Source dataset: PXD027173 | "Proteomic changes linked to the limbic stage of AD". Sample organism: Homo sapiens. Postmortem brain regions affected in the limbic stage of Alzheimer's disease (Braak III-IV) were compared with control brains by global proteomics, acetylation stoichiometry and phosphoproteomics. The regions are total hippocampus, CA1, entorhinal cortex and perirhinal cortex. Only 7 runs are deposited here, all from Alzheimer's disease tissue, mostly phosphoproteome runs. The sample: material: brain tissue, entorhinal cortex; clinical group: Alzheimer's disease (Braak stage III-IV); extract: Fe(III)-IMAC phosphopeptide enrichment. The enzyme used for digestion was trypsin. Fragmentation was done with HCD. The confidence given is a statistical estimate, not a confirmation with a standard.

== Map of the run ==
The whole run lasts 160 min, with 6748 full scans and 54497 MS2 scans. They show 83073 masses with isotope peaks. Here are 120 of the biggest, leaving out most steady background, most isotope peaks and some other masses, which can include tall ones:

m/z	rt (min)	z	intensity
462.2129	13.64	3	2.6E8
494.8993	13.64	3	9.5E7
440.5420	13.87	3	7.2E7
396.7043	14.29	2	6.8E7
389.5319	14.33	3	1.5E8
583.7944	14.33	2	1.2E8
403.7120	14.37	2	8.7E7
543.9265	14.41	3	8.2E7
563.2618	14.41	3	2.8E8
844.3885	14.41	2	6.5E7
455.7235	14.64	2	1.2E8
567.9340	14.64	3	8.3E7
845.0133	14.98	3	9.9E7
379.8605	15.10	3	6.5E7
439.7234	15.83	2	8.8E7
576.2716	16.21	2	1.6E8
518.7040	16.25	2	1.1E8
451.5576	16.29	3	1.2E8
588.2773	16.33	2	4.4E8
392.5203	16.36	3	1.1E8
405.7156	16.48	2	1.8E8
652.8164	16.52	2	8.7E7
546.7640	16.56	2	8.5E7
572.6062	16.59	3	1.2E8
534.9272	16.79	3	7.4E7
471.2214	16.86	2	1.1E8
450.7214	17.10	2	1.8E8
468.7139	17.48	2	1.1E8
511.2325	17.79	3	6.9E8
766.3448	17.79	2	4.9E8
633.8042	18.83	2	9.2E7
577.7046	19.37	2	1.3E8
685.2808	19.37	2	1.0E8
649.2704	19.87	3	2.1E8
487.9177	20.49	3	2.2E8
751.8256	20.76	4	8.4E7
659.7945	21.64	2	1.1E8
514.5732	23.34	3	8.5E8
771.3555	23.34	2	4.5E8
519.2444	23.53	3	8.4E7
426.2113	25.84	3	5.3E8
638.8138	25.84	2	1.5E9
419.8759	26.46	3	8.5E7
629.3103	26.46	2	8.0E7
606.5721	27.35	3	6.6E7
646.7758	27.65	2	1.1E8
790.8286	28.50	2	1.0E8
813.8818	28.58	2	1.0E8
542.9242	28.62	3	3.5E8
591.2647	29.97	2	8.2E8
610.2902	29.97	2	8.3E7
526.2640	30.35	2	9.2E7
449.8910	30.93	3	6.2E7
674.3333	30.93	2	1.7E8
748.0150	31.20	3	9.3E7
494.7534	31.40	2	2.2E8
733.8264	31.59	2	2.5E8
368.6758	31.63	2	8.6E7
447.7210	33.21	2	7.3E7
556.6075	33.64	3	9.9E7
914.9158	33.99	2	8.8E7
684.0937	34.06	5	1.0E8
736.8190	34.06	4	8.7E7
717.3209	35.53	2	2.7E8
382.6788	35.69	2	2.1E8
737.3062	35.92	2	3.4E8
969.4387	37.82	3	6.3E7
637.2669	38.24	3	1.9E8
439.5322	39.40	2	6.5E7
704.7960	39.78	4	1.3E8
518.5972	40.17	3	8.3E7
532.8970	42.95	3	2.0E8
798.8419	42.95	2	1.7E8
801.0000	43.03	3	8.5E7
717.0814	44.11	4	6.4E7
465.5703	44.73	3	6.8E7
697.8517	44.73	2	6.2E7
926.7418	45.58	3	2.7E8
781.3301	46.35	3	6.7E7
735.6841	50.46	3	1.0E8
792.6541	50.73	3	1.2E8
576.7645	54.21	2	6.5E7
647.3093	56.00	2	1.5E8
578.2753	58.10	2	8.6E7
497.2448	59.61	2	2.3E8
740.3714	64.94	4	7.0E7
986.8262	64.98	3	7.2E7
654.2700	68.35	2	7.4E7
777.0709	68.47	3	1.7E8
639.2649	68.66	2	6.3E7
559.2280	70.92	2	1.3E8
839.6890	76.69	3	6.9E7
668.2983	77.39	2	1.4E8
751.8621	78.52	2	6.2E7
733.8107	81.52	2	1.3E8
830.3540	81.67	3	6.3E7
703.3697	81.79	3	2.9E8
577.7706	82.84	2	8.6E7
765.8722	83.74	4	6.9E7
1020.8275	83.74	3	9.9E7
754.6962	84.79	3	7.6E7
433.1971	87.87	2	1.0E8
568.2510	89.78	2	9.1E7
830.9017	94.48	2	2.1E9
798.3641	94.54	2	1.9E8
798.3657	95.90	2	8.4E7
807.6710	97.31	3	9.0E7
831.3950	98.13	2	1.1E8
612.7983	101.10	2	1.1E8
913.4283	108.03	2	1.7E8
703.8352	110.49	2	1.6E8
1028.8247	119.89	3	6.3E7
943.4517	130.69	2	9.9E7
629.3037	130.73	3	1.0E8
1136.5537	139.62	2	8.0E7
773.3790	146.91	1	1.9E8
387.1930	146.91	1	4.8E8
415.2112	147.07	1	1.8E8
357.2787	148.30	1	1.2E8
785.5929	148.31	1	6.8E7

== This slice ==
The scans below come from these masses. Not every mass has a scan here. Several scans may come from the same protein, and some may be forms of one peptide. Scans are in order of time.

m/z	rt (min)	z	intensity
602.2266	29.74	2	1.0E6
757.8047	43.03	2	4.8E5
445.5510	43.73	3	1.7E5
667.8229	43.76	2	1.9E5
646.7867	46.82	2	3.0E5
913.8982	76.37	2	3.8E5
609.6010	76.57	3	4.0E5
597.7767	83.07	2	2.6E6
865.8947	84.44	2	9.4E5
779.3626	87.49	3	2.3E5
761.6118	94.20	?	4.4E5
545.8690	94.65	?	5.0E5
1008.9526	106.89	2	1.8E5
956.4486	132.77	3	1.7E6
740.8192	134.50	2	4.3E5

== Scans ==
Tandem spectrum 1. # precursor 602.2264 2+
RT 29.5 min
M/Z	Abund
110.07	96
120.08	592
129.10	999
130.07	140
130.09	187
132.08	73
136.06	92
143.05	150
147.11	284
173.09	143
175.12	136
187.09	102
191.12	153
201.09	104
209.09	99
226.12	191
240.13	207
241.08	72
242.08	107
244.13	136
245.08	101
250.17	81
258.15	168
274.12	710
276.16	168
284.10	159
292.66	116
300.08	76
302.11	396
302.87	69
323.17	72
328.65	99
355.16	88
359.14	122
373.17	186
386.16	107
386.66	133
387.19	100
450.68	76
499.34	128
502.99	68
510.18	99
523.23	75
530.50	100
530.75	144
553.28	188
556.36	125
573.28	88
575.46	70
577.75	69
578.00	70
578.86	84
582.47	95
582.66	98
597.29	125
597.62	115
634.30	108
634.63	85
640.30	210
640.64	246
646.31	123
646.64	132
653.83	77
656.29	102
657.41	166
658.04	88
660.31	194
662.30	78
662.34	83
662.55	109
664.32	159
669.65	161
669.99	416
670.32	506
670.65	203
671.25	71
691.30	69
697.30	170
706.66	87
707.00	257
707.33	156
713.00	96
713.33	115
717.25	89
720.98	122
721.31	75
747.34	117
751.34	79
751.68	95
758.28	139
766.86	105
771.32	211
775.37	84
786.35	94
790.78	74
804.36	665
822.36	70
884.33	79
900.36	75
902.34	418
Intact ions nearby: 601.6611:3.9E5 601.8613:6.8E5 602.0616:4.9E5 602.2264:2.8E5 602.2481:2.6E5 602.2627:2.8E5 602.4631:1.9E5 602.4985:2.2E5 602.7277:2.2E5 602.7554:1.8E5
Possible sequences: {"DWGSSSGS[+79.9663]QGR": "55%", "DWGSSS[+79.9663]GSQGR": "45%"}
Positional isomers that this scan does not fully resolve.
Annotated peaks (best match): 175.12: y1 +R, 671.25: y6, 758.28: y7 +S, 902.34: y9 +GS, 302.11: b2 +DW, 359.14: b3 +G, 573.28: y6-H3PO4, 660.31: y7-H3PO4, 747.34: y8-H3PO4, 804.36: y9-H3PO4, 884.33: y9-H2O, 284.10: b2-H2O, 274.12: a2

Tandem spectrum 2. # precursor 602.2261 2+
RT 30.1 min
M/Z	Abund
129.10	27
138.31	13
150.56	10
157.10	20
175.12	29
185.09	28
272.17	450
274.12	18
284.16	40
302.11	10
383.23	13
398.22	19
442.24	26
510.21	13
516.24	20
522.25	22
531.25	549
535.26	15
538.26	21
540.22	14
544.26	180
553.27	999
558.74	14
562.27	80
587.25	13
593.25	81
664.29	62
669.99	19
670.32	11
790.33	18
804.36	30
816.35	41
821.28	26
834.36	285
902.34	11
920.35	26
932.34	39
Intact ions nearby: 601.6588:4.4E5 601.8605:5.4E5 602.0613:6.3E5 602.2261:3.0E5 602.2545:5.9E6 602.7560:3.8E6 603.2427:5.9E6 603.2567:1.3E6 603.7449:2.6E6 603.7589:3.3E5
Possible sequences: {"DWGS[+79.9663]SSGSQGR": "35%", "DWGSS[+79.9663]SGSQGR": "10%", "DWGSSS[+79.9663]GSQGR": "5%", "DWGSSSGS[+79.9663]QGR": "5%", "something else": "45%"}
Positional isomers that this scan does not fully resolve.
Annotated peaks (best match): 175.12: y1 +R, 902.34: y9, 302.11: b2 +DW, 804.36: y9-H3PO4, 274.12: a2

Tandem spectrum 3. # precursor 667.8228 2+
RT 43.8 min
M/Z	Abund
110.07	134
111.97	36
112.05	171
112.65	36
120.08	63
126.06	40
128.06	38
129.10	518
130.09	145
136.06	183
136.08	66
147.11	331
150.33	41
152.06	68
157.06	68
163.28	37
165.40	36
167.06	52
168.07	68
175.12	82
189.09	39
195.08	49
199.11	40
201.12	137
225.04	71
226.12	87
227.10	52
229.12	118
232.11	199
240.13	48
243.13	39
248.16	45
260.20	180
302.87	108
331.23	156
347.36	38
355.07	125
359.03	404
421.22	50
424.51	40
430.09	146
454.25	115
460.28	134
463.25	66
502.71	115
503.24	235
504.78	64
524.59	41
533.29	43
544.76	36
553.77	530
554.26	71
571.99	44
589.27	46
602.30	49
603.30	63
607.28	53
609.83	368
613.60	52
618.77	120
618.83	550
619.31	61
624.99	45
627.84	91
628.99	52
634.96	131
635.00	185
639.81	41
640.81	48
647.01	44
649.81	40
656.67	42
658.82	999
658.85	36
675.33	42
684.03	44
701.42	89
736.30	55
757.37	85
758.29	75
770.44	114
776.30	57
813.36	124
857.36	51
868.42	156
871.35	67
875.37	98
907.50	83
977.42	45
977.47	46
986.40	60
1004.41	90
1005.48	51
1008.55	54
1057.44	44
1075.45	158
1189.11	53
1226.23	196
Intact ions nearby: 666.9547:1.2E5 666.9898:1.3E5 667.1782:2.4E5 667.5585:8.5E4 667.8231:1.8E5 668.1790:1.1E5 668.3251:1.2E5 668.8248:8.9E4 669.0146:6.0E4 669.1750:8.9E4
Possible sequences: {"EVTHS[+79.9663]AAVEALK": "99%"}
Annotated peaks: 147.11: y1 +K, 260.20: y2 +L, 331.23: y3 +A, 460.28: y4 +E, 701.42: y7 +AAV, 868.42: y8 +S[+79.9663], 1005.48: y9 +H, 503.24: y9++, 553.77: y10++ +T, 603.30: y11++ +V, 229.12: b2 +EV, 776.30: b7, 875.37: b8 +V, 1004.41: b9 +E, 502.71: b9++, 1075.45: b10 +A, 129.10: y1-H2O, 130.09: y1-NH3, 770.44: y8-H3PO4, 907.50: y9-H3PO4, 454.25: y9-H3PO4++, 1008.55: y10-H3PO4, 504.78: y10-H3PO4++, 544.76: y10-H2O++, 607.28: b6-H3PO4, 758.29: b7-H2O, 857.36: b8-H2O, 986.40: b9-H2O, 977.47: b10-H3PO4, 1057.44: b10-H2O, 201.12: a2, 618.83: parent-H3PO4++, 658.82: parent-H2O++, 110.07: imm H

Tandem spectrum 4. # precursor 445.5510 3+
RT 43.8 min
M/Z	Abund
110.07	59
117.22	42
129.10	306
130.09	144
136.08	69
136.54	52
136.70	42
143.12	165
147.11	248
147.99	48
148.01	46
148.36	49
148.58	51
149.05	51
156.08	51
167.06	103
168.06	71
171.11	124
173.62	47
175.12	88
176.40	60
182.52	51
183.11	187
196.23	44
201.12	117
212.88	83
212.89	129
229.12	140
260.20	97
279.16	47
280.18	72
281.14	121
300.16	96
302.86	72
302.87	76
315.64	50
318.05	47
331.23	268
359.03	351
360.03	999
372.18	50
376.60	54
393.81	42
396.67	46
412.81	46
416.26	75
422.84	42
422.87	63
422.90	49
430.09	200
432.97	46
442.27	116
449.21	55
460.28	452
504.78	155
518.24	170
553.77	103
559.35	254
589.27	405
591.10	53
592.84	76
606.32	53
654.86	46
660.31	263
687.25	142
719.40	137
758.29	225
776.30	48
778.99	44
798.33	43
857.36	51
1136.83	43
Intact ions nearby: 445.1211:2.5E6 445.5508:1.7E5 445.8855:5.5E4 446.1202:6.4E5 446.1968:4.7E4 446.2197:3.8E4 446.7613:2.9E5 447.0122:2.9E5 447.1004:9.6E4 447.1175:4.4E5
The same neutral mass as scan 3, in a different charge state and at about the same time. Recurring here: scan 3's b2, b7, y1, y2, y3, y4 and y10++.
Possible sequences: {"EVTHS[+79.9663]AAVEALK": "55%", "EVT[+79.9663]HSAAVEALK": "40%"}
Positional isomers that this scan does not fully resolve.
Annotated peaks (best match): 147.11: y1 +K, 260.20: y2 +L, 331.23: y3 +A, 460.28: y4 +E, 559.35: y5 +V, 280.18: y5++, 553.77: y10++, 229.12: b2 +EV, 776.30: b7, 129.10: y1-H2O, 130.09: y1-NH3, 442.27: y4-H2O, 504.78: y10-H3PO4++, 449.21: b4-H2O, 687.25: b6-H2O, 758.29: b7-H2O, 857.36: b8-H2O, 201.12: a2, 300.16: int(AVE), 110.07: imm H

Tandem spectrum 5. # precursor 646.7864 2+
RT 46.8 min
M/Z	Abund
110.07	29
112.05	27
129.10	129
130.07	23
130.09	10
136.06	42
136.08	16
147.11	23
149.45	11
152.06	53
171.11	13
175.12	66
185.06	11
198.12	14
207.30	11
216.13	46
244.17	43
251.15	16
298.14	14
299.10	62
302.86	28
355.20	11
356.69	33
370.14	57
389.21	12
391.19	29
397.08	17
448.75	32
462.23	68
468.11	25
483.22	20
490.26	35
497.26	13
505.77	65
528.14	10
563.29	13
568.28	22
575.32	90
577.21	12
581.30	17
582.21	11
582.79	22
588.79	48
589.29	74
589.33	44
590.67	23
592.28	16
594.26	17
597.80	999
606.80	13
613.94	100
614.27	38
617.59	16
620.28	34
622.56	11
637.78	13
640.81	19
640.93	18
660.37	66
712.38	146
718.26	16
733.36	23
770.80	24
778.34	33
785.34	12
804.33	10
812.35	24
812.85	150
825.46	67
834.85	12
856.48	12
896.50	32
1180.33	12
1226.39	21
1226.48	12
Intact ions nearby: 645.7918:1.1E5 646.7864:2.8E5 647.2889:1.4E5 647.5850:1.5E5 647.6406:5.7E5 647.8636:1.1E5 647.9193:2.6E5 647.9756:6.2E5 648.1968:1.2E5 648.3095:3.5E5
Possible sequences: {"S[+79.9663]DNALHLASER": "99%"}
Annotated peaks: 175.12: y1 +R, 391.19: y3 +SE, 462.23: y4 +A, 575.32: y5 +L, 712.38: y6 +H, 356.69: y6++, 825.46: y7 +L, 896.50: y8 +A, 448.75: y8++, 505.77: y9++ +N, 563.29: y10++ +D, 397.08: b3 +S[+79.9663]DN, 468.11: b4 +A, 718.26: b6 +LH, 497.26: y9-NH3++, 185.06: b2-H3PO4, 299.10: b3-H3PO4, 370.14: b4-H3PO4, 483.22: b5-H3PO4, 620.28: b6-H3PO4, 733.36: b7-H3PO4, 597.80: parent-H3PO4++, 637.78: parent-H2O++, 251.15: int(LH), 110.07: imm H

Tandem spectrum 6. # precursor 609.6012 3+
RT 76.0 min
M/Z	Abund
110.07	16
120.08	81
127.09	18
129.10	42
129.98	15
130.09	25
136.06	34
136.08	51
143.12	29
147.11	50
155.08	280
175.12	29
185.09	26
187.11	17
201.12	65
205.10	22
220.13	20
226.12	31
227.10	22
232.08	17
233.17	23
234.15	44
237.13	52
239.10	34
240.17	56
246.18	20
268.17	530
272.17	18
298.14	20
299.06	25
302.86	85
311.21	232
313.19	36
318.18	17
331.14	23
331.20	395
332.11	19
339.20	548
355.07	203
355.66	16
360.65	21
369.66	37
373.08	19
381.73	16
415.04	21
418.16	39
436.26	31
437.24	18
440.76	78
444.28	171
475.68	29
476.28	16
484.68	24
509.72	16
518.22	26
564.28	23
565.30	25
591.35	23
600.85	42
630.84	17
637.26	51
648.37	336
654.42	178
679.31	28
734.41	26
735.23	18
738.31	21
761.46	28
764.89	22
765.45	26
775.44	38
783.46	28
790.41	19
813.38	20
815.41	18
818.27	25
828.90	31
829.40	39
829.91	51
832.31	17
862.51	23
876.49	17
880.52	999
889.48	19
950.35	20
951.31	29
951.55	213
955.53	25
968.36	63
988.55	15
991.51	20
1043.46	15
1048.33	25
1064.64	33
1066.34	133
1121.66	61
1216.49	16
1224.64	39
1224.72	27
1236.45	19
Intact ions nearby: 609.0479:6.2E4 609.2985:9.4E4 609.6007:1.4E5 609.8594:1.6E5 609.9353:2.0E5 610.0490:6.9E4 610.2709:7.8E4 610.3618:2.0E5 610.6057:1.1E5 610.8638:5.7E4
Possible sequences: {"VHS[+79.9663]DSETDDIGFIPSK": "55%", "VHSDS[+79.9663]ETDDIGFIPSK": "40%"}
Positional isomers that this scan does not fully resolve.
Annotated peaks (best match): 147.11: y1 +K, 234.15: y2 +S, 331.20: y3 +P, 444.28: y4 +I, 591.35: y5 +F, 648.37: y6 +G, 761.46: y7 +I, 876.49: y8 +D, 991.51: y9 +D, 237.13: b2 +VH, 735.23: b6, 951.31: b8 +TD, 1066.34: b9 +D, 1236.45: b11 +IG, 129.10: y1-H2O, 130.09: y1-NH3, 313.19: y3-H2O, 637.26: b6-H3PO4, 738.31: b7-H3PO4, 818.27: b7-H2O, 369.66: b7-H3PO4++, 968.36: b9-H3PO4, 1048.33: b9-H2O, 484.68: b9-H3PO4++, 318.18: int(IGF), 332.11: int(DSE), 110.07: imm H, 120.08: imm F

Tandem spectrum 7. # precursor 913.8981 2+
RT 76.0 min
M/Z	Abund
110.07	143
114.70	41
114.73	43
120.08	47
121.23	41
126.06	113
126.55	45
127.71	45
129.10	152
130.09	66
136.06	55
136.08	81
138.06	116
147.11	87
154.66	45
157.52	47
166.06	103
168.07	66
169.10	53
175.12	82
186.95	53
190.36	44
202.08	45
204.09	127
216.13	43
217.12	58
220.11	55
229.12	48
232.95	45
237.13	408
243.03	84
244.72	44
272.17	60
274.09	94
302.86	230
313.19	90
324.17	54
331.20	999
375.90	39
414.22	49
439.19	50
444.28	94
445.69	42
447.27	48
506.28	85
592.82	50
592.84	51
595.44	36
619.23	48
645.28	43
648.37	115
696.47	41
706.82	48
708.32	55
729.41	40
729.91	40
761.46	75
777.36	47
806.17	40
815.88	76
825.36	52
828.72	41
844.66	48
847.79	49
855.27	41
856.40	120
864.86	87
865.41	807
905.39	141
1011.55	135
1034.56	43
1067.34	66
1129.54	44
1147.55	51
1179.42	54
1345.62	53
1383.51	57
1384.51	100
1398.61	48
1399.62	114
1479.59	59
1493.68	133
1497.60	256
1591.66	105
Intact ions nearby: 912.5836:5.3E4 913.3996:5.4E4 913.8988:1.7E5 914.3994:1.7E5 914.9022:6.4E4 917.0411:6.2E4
Possible sequences: {"VHSDS[+79.9663]ETDDIGFIPSK": "60%", "VHSDSET[+79.9663]DDIGFIPSK": "40%"}
Positional isomers that this scan does not fully resolve.
Annotated peaks (best match): 147.11: y1 +K, 331.20: y3 +PS, 444.28: y4 +I, 648.37: y6 +GF, 761.46: y7 +I, 237.13: b2 +VH, 324.17: b3 +S, 439.19: b4 +D, 1179.42: b10, 1383.51: b12 +GF, 129.10: y1-H2O, 130.09: y1-NH3, 216.13: y2-H2O, 217.12: y2-NH3, 313.19: y3-H2O, 1398.61: b13-H3PO4, 905.39: parent-NH3++, 110.07: imm H, 120.08: imm F

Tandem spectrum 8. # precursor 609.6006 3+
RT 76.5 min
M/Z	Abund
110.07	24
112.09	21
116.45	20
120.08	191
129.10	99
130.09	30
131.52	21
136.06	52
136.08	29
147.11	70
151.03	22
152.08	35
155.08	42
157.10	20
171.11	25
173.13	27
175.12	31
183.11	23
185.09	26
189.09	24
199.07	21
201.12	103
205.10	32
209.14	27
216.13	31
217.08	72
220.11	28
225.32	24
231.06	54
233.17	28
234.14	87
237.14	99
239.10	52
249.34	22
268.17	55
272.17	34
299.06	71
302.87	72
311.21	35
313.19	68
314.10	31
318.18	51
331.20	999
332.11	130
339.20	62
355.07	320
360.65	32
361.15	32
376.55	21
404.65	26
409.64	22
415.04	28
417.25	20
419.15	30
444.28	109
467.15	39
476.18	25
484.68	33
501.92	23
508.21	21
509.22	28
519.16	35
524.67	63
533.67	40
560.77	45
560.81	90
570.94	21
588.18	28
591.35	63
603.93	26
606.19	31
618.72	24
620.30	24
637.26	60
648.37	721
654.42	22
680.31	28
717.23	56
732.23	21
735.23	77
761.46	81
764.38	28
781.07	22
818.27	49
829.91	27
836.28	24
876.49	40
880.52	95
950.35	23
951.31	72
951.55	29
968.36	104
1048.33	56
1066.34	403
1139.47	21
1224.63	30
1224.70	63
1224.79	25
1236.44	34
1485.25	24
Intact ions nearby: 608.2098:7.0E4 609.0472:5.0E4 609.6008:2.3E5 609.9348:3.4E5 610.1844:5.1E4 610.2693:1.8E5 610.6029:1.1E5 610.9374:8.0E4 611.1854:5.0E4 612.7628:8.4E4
Possible sequences: {"VHS[+79.9663]DSETDDIGFIPSK": "98%"}
Annotated peaks: 147.11: y1 +K, 234.14: y2 +S, 331.20: y3 +P, 444.28: y4 +I, 591.35: y5 +F, 648.37: y6 +G, 761.46: y7 +I, 876.49: y8 +D, 237.14: b2 +VH, 519.16: b4 +S[+79.9663]D, 606.19: b5 +S, 735.23: b6 +E, 836.28: b7 +T, 951.31: b8 +D, 1066.34: b9 +D, 533.67: b9++, 1236.44: b11 +IG, 618.72: b11++, 129.10: y1-H2O, 130.09: y1-NH3, 216.13: y2-H2O, 313.19: y3-H2O, 157.10: y3-H2O++, 508.21: b5-H3PO4, 588.18: b5-H2O, 637.26: b6-H3PO4, 717.23: b6-H2O, 818.27: b7-H2O, 409.64: b7-H2O++, 467.15: b8-H2O++, 968.36: b9-H3PO4, 1048.33: b9-H2O, 484.68: b9-H3PO4++, 524.67: b9-H2O++, 209.14: a2, 603.93: parent-NH3+++, 171.11: int(IG), 185.09: int(PS), 189.09: int(SE-CO), 199.07: int(SE-H2O), 205.10: int(GF), 217.08: int(SE), 231.06: int(DD), 314.10: int(DSE-H2O), 318.18: int(IGF), 332.11: int(DSE), 110.07: imm H, 120.08: imm F

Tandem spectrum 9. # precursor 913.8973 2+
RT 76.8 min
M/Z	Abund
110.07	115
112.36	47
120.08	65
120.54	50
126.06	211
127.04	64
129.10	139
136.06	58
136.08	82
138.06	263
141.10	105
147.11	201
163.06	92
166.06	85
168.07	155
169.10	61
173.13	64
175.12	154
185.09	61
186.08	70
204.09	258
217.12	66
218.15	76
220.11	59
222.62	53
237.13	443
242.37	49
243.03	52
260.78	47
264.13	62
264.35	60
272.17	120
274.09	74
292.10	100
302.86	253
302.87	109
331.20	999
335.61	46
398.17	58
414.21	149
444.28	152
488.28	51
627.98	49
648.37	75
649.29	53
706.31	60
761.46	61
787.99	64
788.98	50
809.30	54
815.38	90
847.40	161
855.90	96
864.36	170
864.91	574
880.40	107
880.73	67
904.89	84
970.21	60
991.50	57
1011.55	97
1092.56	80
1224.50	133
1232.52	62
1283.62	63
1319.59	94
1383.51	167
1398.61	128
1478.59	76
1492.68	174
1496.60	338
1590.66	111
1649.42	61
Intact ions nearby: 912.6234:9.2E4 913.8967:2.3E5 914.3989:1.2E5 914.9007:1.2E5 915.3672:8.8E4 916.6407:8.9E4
Same neutral mass as scan 8, in a different charge state and at about the same time. A modification may sit on another residue here, which would move the fragments between the two sites. The peaks in common include scan 8's b2, y1, y3, y4, y6 and y7.
Possible sequences: {"VHSDS[+79.9663]ETDDIGFIPSK": "60%", "VHS[+79.9663]DSETDDIGFIPSK": "35%"}
Positional isomers that this scan does not fully resolve.
Annotated peaks (best match): 147.11: y1 +K, 331.20: y3 +PS, 444.28: y4 +I, 648.37: y6 +GF, 761.46: y7 +I, 991.50: y9 +DD, 1092.56: y10 +T, 1590.66: y14, 864.36: y15++ +H, 237.13: b2 +VH, 1383.51: b12, 1496.60: b13 +I, 129.10: y1-H2O, 217.12: y2-NH3, 1492.68: y14-H3PO4, 815.38: y15-H3PO4++, 1398.61: b13-H3PO4, 1478.59: b13-H2O, 864.91: parent-H3PO4++, 904.89: parent-H2O++, 185.09: int(PS), 110.07: imm H, 120.08: imm F

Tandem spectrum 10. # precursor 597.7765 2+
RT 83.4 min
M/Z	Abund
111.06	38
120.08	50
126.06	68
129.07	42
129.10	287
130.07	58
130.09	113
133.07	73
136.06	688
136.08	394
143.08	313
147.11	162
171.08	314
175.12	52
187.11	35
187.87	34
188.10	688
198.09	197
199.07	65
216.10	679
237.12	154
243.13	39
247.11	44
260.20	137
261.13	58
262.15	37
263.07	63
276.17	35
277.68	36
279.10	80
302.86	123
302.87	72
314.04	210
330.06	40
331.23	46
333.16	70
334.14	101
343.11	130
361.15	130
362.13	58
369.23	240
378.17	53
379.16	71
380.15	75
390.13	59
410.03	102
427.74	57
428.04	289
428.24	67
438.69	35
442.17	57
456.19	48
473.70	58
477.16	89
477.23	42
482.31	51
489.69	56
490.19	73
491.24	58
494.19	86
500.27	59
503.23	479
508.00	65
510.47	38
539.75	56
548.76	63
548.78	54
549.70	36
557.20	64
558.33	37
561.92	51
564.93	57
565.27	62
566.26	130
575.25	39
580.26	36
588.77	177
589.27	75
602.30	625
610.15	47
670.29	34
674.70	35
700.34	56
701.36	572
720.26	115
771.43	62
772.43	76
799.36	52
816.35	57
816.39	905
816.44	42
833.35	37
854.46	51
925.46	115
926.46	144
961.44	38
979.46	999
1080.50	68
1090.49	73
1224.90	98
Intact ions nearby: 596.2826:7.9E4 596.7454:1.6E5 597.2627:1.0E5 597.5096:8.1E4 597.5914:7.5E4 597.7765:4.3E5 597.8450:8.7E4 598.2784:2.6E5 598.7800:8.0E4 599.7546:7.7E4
Possible sequences: {"NTYDVVY[+79.9663]LK": "99%"}
Annotated peaks: 147.11: y1 +K, 260.20: y2 +L, 503.23: y3 +Y[+79.9663], 602.30: y4 +V, 701.36: y5 +V, 816.39: y6 +D, 979.46: y7 +Y, 1080.50: y8 +T, 216.10: b2 +NT, 379.16: b3 +Y, 494.19: b4 +D, 129.10: y1-H2O, 130.09: y1-NH3, 799.36: y6-NH3, 961.44: y7-H2O, 198.09: b2-H2O, 199.07: b2-NH3, 361.15: b3-H2O, 362.13: b3-NH3, 477.16: b4-NH3, 575.25: b5-H2O, 188.10: a2, 548.78: parent-H3PO4++, 588.77: parent-H2O++, 589.27: parent-NH3++, 279.10: int(YD), 343.11: int(VY[+79.9663]), 378.17: int(YDV), 380.15: int(TYD), 442.17: int(VVY[+79.9663]), 456.19: int(VY[+79.9663]L), 477.23: int(YDVV), 557.20: int(DVVY[+79.9663]), 136.08: imm Y

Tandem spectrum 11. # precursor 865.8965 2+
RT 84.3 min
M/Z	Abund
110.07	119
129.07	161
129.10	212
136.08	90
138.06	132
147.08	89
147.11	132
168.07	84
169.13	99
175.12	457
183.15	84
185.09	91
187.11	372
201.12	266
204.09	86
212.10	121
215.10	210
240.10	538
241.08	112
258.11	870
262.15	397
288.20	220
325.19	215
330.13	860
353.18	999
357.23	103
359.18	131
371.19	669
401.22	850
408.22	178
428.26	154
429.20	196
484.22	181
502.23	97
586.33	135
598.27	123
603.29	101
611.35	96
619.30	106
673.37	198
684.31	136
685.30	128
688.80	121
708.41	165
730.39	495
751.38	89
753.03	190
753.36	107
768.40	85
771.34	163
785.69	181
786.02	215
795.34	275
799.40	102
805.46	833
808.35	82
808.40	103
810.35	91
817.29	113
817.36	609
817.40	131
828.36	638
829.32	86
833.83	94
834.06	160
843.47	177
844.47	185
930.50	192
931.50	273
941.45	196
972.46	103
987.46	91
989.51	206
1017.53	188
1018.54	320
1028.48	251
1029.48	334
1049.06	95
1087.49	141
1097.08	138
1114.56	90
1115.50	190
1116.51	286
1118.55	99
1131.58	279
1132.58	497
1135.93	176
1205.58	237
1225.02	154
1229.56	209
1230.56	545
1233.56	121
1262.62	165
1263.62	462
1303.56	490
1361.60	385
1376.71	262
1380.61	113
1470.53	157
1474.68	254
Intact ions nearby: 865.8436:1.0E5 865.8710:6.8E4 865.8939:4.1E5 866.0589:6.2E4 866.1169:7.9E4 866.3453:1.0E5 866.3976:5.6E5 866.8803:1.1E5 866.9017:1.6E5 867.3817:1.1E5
Possible sequences: {"EQLMNSSLGSGTAS[+79.9663]LR": "98%"}
Annotated peaks: 175.12: y1 +R, 288.20: y2 +L, 684.31: y6, 771.34: y7 +S, 828.36: y8 +G, 941.45: y9 +L, 1028.48: y10 +S, 1115.50: y11 +S, 1229.56: y12 +N, 258.11: b2 +EQ, 371.19: b3 +L, 502.23: b4 +M, 357.23: y3-H3PO4, 428.26: y4-H3PO4, 586.33: y6-H3PO4, 673.37: y7-H3PO4, 730.39: y8-H3PO4, 810.35: y8-H2O, 843.47: y9-H3PO4, 930.50: y10-H3PO4, 1017.53: y11-H3PO4, 1131.58: y12-H3PO4, 1262.62: y13-H3PO4, 240.10: b2-H2O, 241.08: b2-NH3, 353.18: b3-H2O, 484.22: b4-H2O, 598.27: b5-H2O, 685.30: b6-H2O, 359.18: int(LMN), 844.47: y9-H3PO4 isotope

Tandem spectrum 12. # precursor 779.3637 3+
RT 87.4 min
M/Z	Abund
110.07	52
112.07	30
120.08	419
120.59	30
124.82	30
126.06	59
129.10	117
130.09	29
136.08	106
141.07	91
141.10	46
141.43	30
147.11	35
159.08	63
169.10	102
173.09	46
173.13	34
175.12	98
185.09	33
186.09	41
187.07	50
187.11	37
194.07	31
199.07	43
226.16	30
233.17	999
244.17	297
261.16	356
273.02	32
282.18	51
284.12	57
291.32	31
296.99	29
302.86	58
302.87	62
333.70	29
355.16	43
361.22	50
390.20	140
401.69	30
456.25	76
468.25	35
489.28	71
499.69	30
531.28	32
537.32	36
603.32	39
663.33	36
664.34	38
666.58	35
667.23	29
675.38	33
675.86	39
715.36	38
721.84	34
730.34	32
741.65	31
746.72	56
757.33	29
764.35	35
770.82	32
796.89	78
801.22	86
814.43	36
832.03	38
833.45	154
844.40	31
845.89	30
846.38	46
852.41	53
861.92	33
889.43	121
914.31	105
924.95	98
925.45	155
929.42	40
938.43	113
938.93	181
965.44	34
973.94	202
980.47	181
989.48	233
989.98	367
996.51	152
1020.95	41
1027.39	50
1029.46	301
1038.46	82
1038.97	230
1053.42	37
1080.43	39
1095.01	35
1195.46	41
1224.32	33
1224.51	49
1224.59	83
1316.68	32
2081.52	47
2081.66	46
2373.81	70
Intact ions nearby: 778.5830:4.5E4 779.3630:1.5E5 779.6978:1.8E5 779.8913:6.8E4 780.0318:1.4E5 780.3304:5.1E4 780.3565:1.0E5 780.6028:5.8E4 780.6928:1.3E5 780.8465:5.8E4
Possible sequences: {"FIEAGQYNS[+79.9663]HLYGTSVQSVR": "99%"}
Annotated peaks: 175.12: y1 +R, 361.22: y3 +SV, 489.28: y4 +Q, 675.38: y6 +SV, 833.45: y8 +GT, 996.51: y9 +Y, 764.35: y13++, 845.89: y14++ +Y, 938.43: y16++ +GQ, 973.94: y17++ +A, 1038.46: y18++ +E, 1095.01: y19++ +I, 730.34: y19+++, 261.16: b2 +FI, 390.20: b3 +E, 715.36: y13-H3PO4++, 796.89: y14-H3PO4++, 889.43: y16-H3PO4++, 929.42: y16-H2O++, 924.95: y17-H3PO4++, 989.48: y18-H3PO4++, 1029.46: y18-H2O++, 233.17: a2, 141.07: int(GT-H2O), 159.08: int(GT), 169.10: int(SV-H2O), 186.09: int(GQ), 187.11: int(SV), 110.07: imm H, 120.08: imm F, 136.08: imm Y, 846.38: y14++ isotope, 925.45: y17-H3PO4++ isotope, 938.93: y16++ isotope, 989.98: y18-H3PO4++ isotope

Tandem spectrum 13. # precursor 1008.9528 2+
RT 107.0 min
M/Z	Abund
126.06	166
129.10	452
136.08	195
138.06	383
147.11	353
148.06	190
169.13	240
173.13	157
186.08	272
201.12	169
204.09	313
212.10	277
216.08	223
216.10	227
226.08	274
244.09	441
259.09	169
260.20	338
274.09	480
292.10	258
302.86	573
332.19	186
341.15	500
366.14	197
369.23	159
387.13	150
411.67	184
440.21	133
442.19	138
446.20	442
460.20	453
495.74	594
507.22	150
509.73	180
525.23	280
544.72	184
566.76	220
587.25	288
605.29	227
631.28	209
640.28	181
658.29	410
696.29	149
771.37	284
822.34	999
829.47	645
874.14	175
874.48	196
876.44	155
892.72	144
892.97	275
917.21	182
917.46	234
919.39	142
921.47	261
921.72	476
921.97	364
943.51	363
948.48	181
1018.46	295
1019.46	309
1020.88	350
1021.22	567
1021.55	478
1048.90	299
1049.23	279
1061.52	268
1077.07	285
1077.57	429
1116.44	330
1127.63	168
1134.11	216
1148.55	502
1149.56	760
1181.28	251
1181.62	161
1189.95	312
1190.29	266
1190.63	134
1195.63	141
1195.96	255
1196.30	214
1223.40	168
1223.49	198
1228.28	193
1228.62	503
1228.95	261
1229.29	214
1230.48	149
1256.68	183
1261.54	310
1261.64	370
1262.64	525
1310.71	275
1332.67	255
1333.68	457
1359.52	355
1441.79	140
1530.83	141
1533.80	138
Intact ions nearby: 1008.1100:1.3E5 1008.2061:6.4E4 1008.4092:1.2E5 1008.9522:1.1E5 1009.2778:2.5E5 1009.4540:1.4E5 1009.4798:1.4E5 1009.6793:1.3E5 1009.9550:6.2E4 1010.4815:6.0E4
Possible sequences: {"GSMES[+79.9663]LALSNATGLSADGGAK": "50%", "GS[+79.9663]MESLALSNATGLSADGGAK": "35%"}
Positional isomers that this scan does not fully resolve.
Annotated peaks (best match): 147.11: y1 +K, 332.19: y4 +GGA, 605.29: y7 +SAD, 876.44: y10 +TGL, 1061.52: y12 +NA, 1148.55: y13 +S, 1261.64: y14 +L, 1332.67: y15 +A, 129.10: y1-H2O, 201.12: y2-NH3, 387.13: b4-H2O, 587.25: b6-H3PO4, 658.29: b7-H3PO4, 771.37: b8-H3PO4, 1262.64: y14 isotope

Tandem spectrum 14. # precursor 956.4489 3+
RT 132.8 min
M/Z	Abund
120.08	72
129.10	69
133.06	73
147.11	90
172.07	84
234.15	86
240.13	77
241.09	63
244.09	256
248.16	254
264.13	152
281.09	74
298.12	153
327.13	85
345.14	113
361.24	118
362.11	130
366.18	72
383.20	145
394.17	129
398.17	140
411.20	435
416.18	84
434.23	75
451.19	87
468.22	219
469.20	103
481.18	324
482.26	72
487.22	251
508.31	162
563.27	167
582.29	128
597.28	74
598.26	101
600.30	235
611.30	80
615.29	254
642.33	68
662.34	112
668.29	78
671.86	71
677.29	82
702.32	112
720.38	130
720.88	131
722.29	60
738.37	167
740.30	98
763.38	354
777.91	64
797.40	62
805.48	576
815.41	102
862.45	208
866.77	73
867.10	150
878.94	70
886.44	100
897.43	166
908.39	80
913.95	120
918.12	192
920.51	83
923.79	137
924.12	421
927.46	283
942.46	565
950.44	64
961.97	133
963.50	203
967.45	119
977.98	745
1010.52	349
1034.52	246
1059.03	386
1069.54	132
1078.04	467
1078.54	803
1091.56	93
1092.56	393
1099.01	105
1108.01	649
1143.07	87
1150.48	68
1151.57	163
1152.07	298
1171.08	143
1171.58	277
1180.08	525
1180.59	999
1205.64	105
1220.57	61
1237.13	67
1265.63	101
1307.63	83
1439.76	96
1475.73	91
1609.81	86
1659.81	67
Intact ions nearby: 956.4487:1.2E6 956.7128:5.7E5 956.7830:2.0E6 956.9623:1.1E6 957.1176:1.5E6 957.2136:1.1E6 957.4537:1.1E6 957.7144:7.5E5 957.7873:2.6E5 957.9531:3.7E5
Possible sequences: {"GNS[+79.9663]GLGFSIAGGTDNPHIGDDPSIFITK": "99%"}
Annotated peaks: 147.11: y1 +K, 248.16: y2 +T, 361.24: y3 +I, 508.31: y4 +F, 805.48: y7 +PSI, 920.51: y8 +D, 1092.56: y10 +GD, 1205.64: y11 +I, 671.86: y12++ +H, 1439.76: y13 +P, 720.38: y13++, 913.95: y17++, 942.46: y18++ +G, 977.98: y19++ +A, 1034.52: y20++ +I, 1078.04: y21++ +S, 1151.57: y22++ +F, 1180.08: y23++ +G, 172.07: b2 +GN, 129.10: y1-H2O, 1069.54: y21-NH3++, 1143.07: y22-NH3++, 1171.08: y23-H2O++, 1171.58: y23-NH3++, 241.09: b3-H3PO4, 298.12: b4-H3PO4, 411.20: b5-H3PO4, 468.22: b6-H3PO4, 615.29: b7-H3PO4, 702.32: b8-H3PO4, 815.41: b9-H3PO4, 886.44: b10-H3PO4, 908.39: b19-NH3++, 923.79: parent-H3PO4+++, 950.44: parent-H2O+++, 327.13: int(DNP), 120.08: imm F, 720.88: y13++ isotope, 924.12: parent-H3PO4+++ isotope, 1078.54: y21++ isotope, 1152.07: y22++ isotope, 1180.59: y23++ isotope

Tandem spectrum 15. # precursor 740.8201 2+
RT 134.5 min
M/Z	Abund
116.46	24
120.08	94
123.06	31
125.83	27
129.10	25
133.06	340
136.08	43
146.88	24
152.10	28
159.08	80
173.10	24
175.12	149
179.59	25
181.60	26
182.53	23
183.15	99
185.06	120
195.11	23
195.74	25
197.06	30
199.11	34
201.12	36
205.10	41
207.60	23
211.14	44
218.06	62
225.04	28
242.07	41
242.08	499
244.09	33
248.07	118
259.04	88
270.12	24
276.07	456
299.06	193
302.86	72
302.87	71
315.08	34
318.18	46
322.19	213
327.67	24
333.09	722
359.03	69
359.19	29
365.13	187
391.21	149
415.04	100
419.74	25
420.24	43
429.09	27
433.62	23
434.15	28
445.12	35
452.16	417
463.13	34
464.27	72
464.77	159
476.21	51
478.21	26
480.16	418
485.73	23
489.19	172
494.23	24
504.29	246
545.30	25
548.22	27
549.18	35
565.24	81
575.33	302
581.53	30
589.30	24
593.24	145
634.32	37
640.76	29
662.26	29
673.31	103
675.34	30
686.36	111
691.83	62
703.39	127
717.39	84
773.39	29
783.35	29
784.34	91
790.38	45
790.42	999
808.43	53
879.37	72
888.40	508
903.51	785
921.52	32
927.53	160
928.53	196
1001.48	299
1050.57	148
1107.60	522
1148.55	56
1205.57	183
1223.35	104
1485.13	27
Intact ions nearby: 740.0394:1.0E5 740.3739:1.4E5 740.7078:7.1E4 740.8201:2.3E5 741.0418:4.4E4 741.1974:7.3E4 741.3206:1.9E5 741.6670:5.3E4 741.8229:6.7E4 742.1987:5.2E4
Possible sequences: {"DC[+57.0215]GFLSQALS[+79.9663]FR": "99%"}
Annotated peaks: 175.12: y1 +R, 322.19: y2 +F, 489.19: y3 +S[+79.9663], 673.31: y5 +AL, 888.40: y7 +SQ, 1001.48: y8 +L, 1148.55: y9 +F, 1205.57: y10 +G, 276.07: b2 +DC[+57.0215], 333.09: b3 +G, 480.16: b4 +F, 593.24: b5 +L, 879.37: b8 +SQA, 391.21: y3-H3PO4, 504.29: y4-H3PO4, 575.33: y5-H3PO4, 703.39: y6-H3PO4, 783.35: y6-H2O, 784.34: y6-NH3, 790.42: y7-H3PO4, 903.51: y8-H3PO4, 1050.57: y9-H3PO4, 1107.60: y10-H3PO4, 634.32: y11-H3PO4++, 315.08: b3-H2O, 662.26: b6-H2O, 248.07: a2, 452.16: a4, 565.24: a5, 691.83: parent-H3PO4++, 201.12: int(LS), 205.10: int(GF), 218.06: int(C[+57.0215]G), 318.18: int(GFL), 365.13: int(C[+57.0215]GF), 478.21: int(C[+57.0215]GFL), 120.08: imm F

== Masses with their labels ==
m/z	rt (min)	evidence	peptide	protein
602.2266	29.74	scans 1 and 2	DWGSSSGS[+79.9663]QGR (site uncertain)	DLG4
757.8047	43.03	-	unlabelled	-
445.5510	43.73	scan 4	EVTHS[+79.9663]AAVEALK (site uncertain)	DLG4
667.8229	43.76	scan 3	EVTHS[+79.9663]AAVEALK	DLG4
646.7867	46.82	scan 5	S[+79.9663]DNALHLASER	PRICKLE2
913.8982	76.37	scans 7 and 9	VHSDS[+79.9663]ETDDIGFIPSK (site uncertain)	DLG4
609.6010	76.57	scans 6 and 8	VHS[+79.9663]DSETDDIGFIPSK	DLG4
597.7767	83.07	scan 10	NTYDVVY[+79.9663]LK	DLG4
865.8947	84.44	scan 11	EQLMNSSLGSGTAS[+79.9663]LR	DLG4
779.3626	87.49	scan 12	FIEAGQYNS[+79.9663]HLYGTSVQSVR	DLG4
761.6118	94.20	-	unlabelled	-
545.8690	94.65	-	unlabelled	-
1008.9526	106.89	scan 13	GSMES[+79.9663]LALSNATGLSADGGAK (site uncertain)	PRICKLE2
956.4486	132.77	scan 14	GNS[+79.9663]GLGFSIAGGTDNPHIGDDPSIFITK	DLG4
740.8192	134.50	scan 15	DC[+57.0215]GFLSQALS[+79.9663]FR	DLG4

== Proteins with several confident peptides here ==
- Scans 1, 3, 4, 6, 7, 8, 9, 10, 11, 12, 14 and 15: 8 peptides of Disks large homolog 4 (DLG4, P78352). These scans cover residues 71-98, 127-138, 234-242, 409-424, 444-455, 476-491, 506-516 and 598-617 of its 724 residues. Scan 2 may belong here too.
- Scans 5 and 13: 2 peptides of Prickle-like protein 2 (PRICKLE2, Q7Z3G6). These scans cover residues 542-562 and 695-705 of its 844 residues.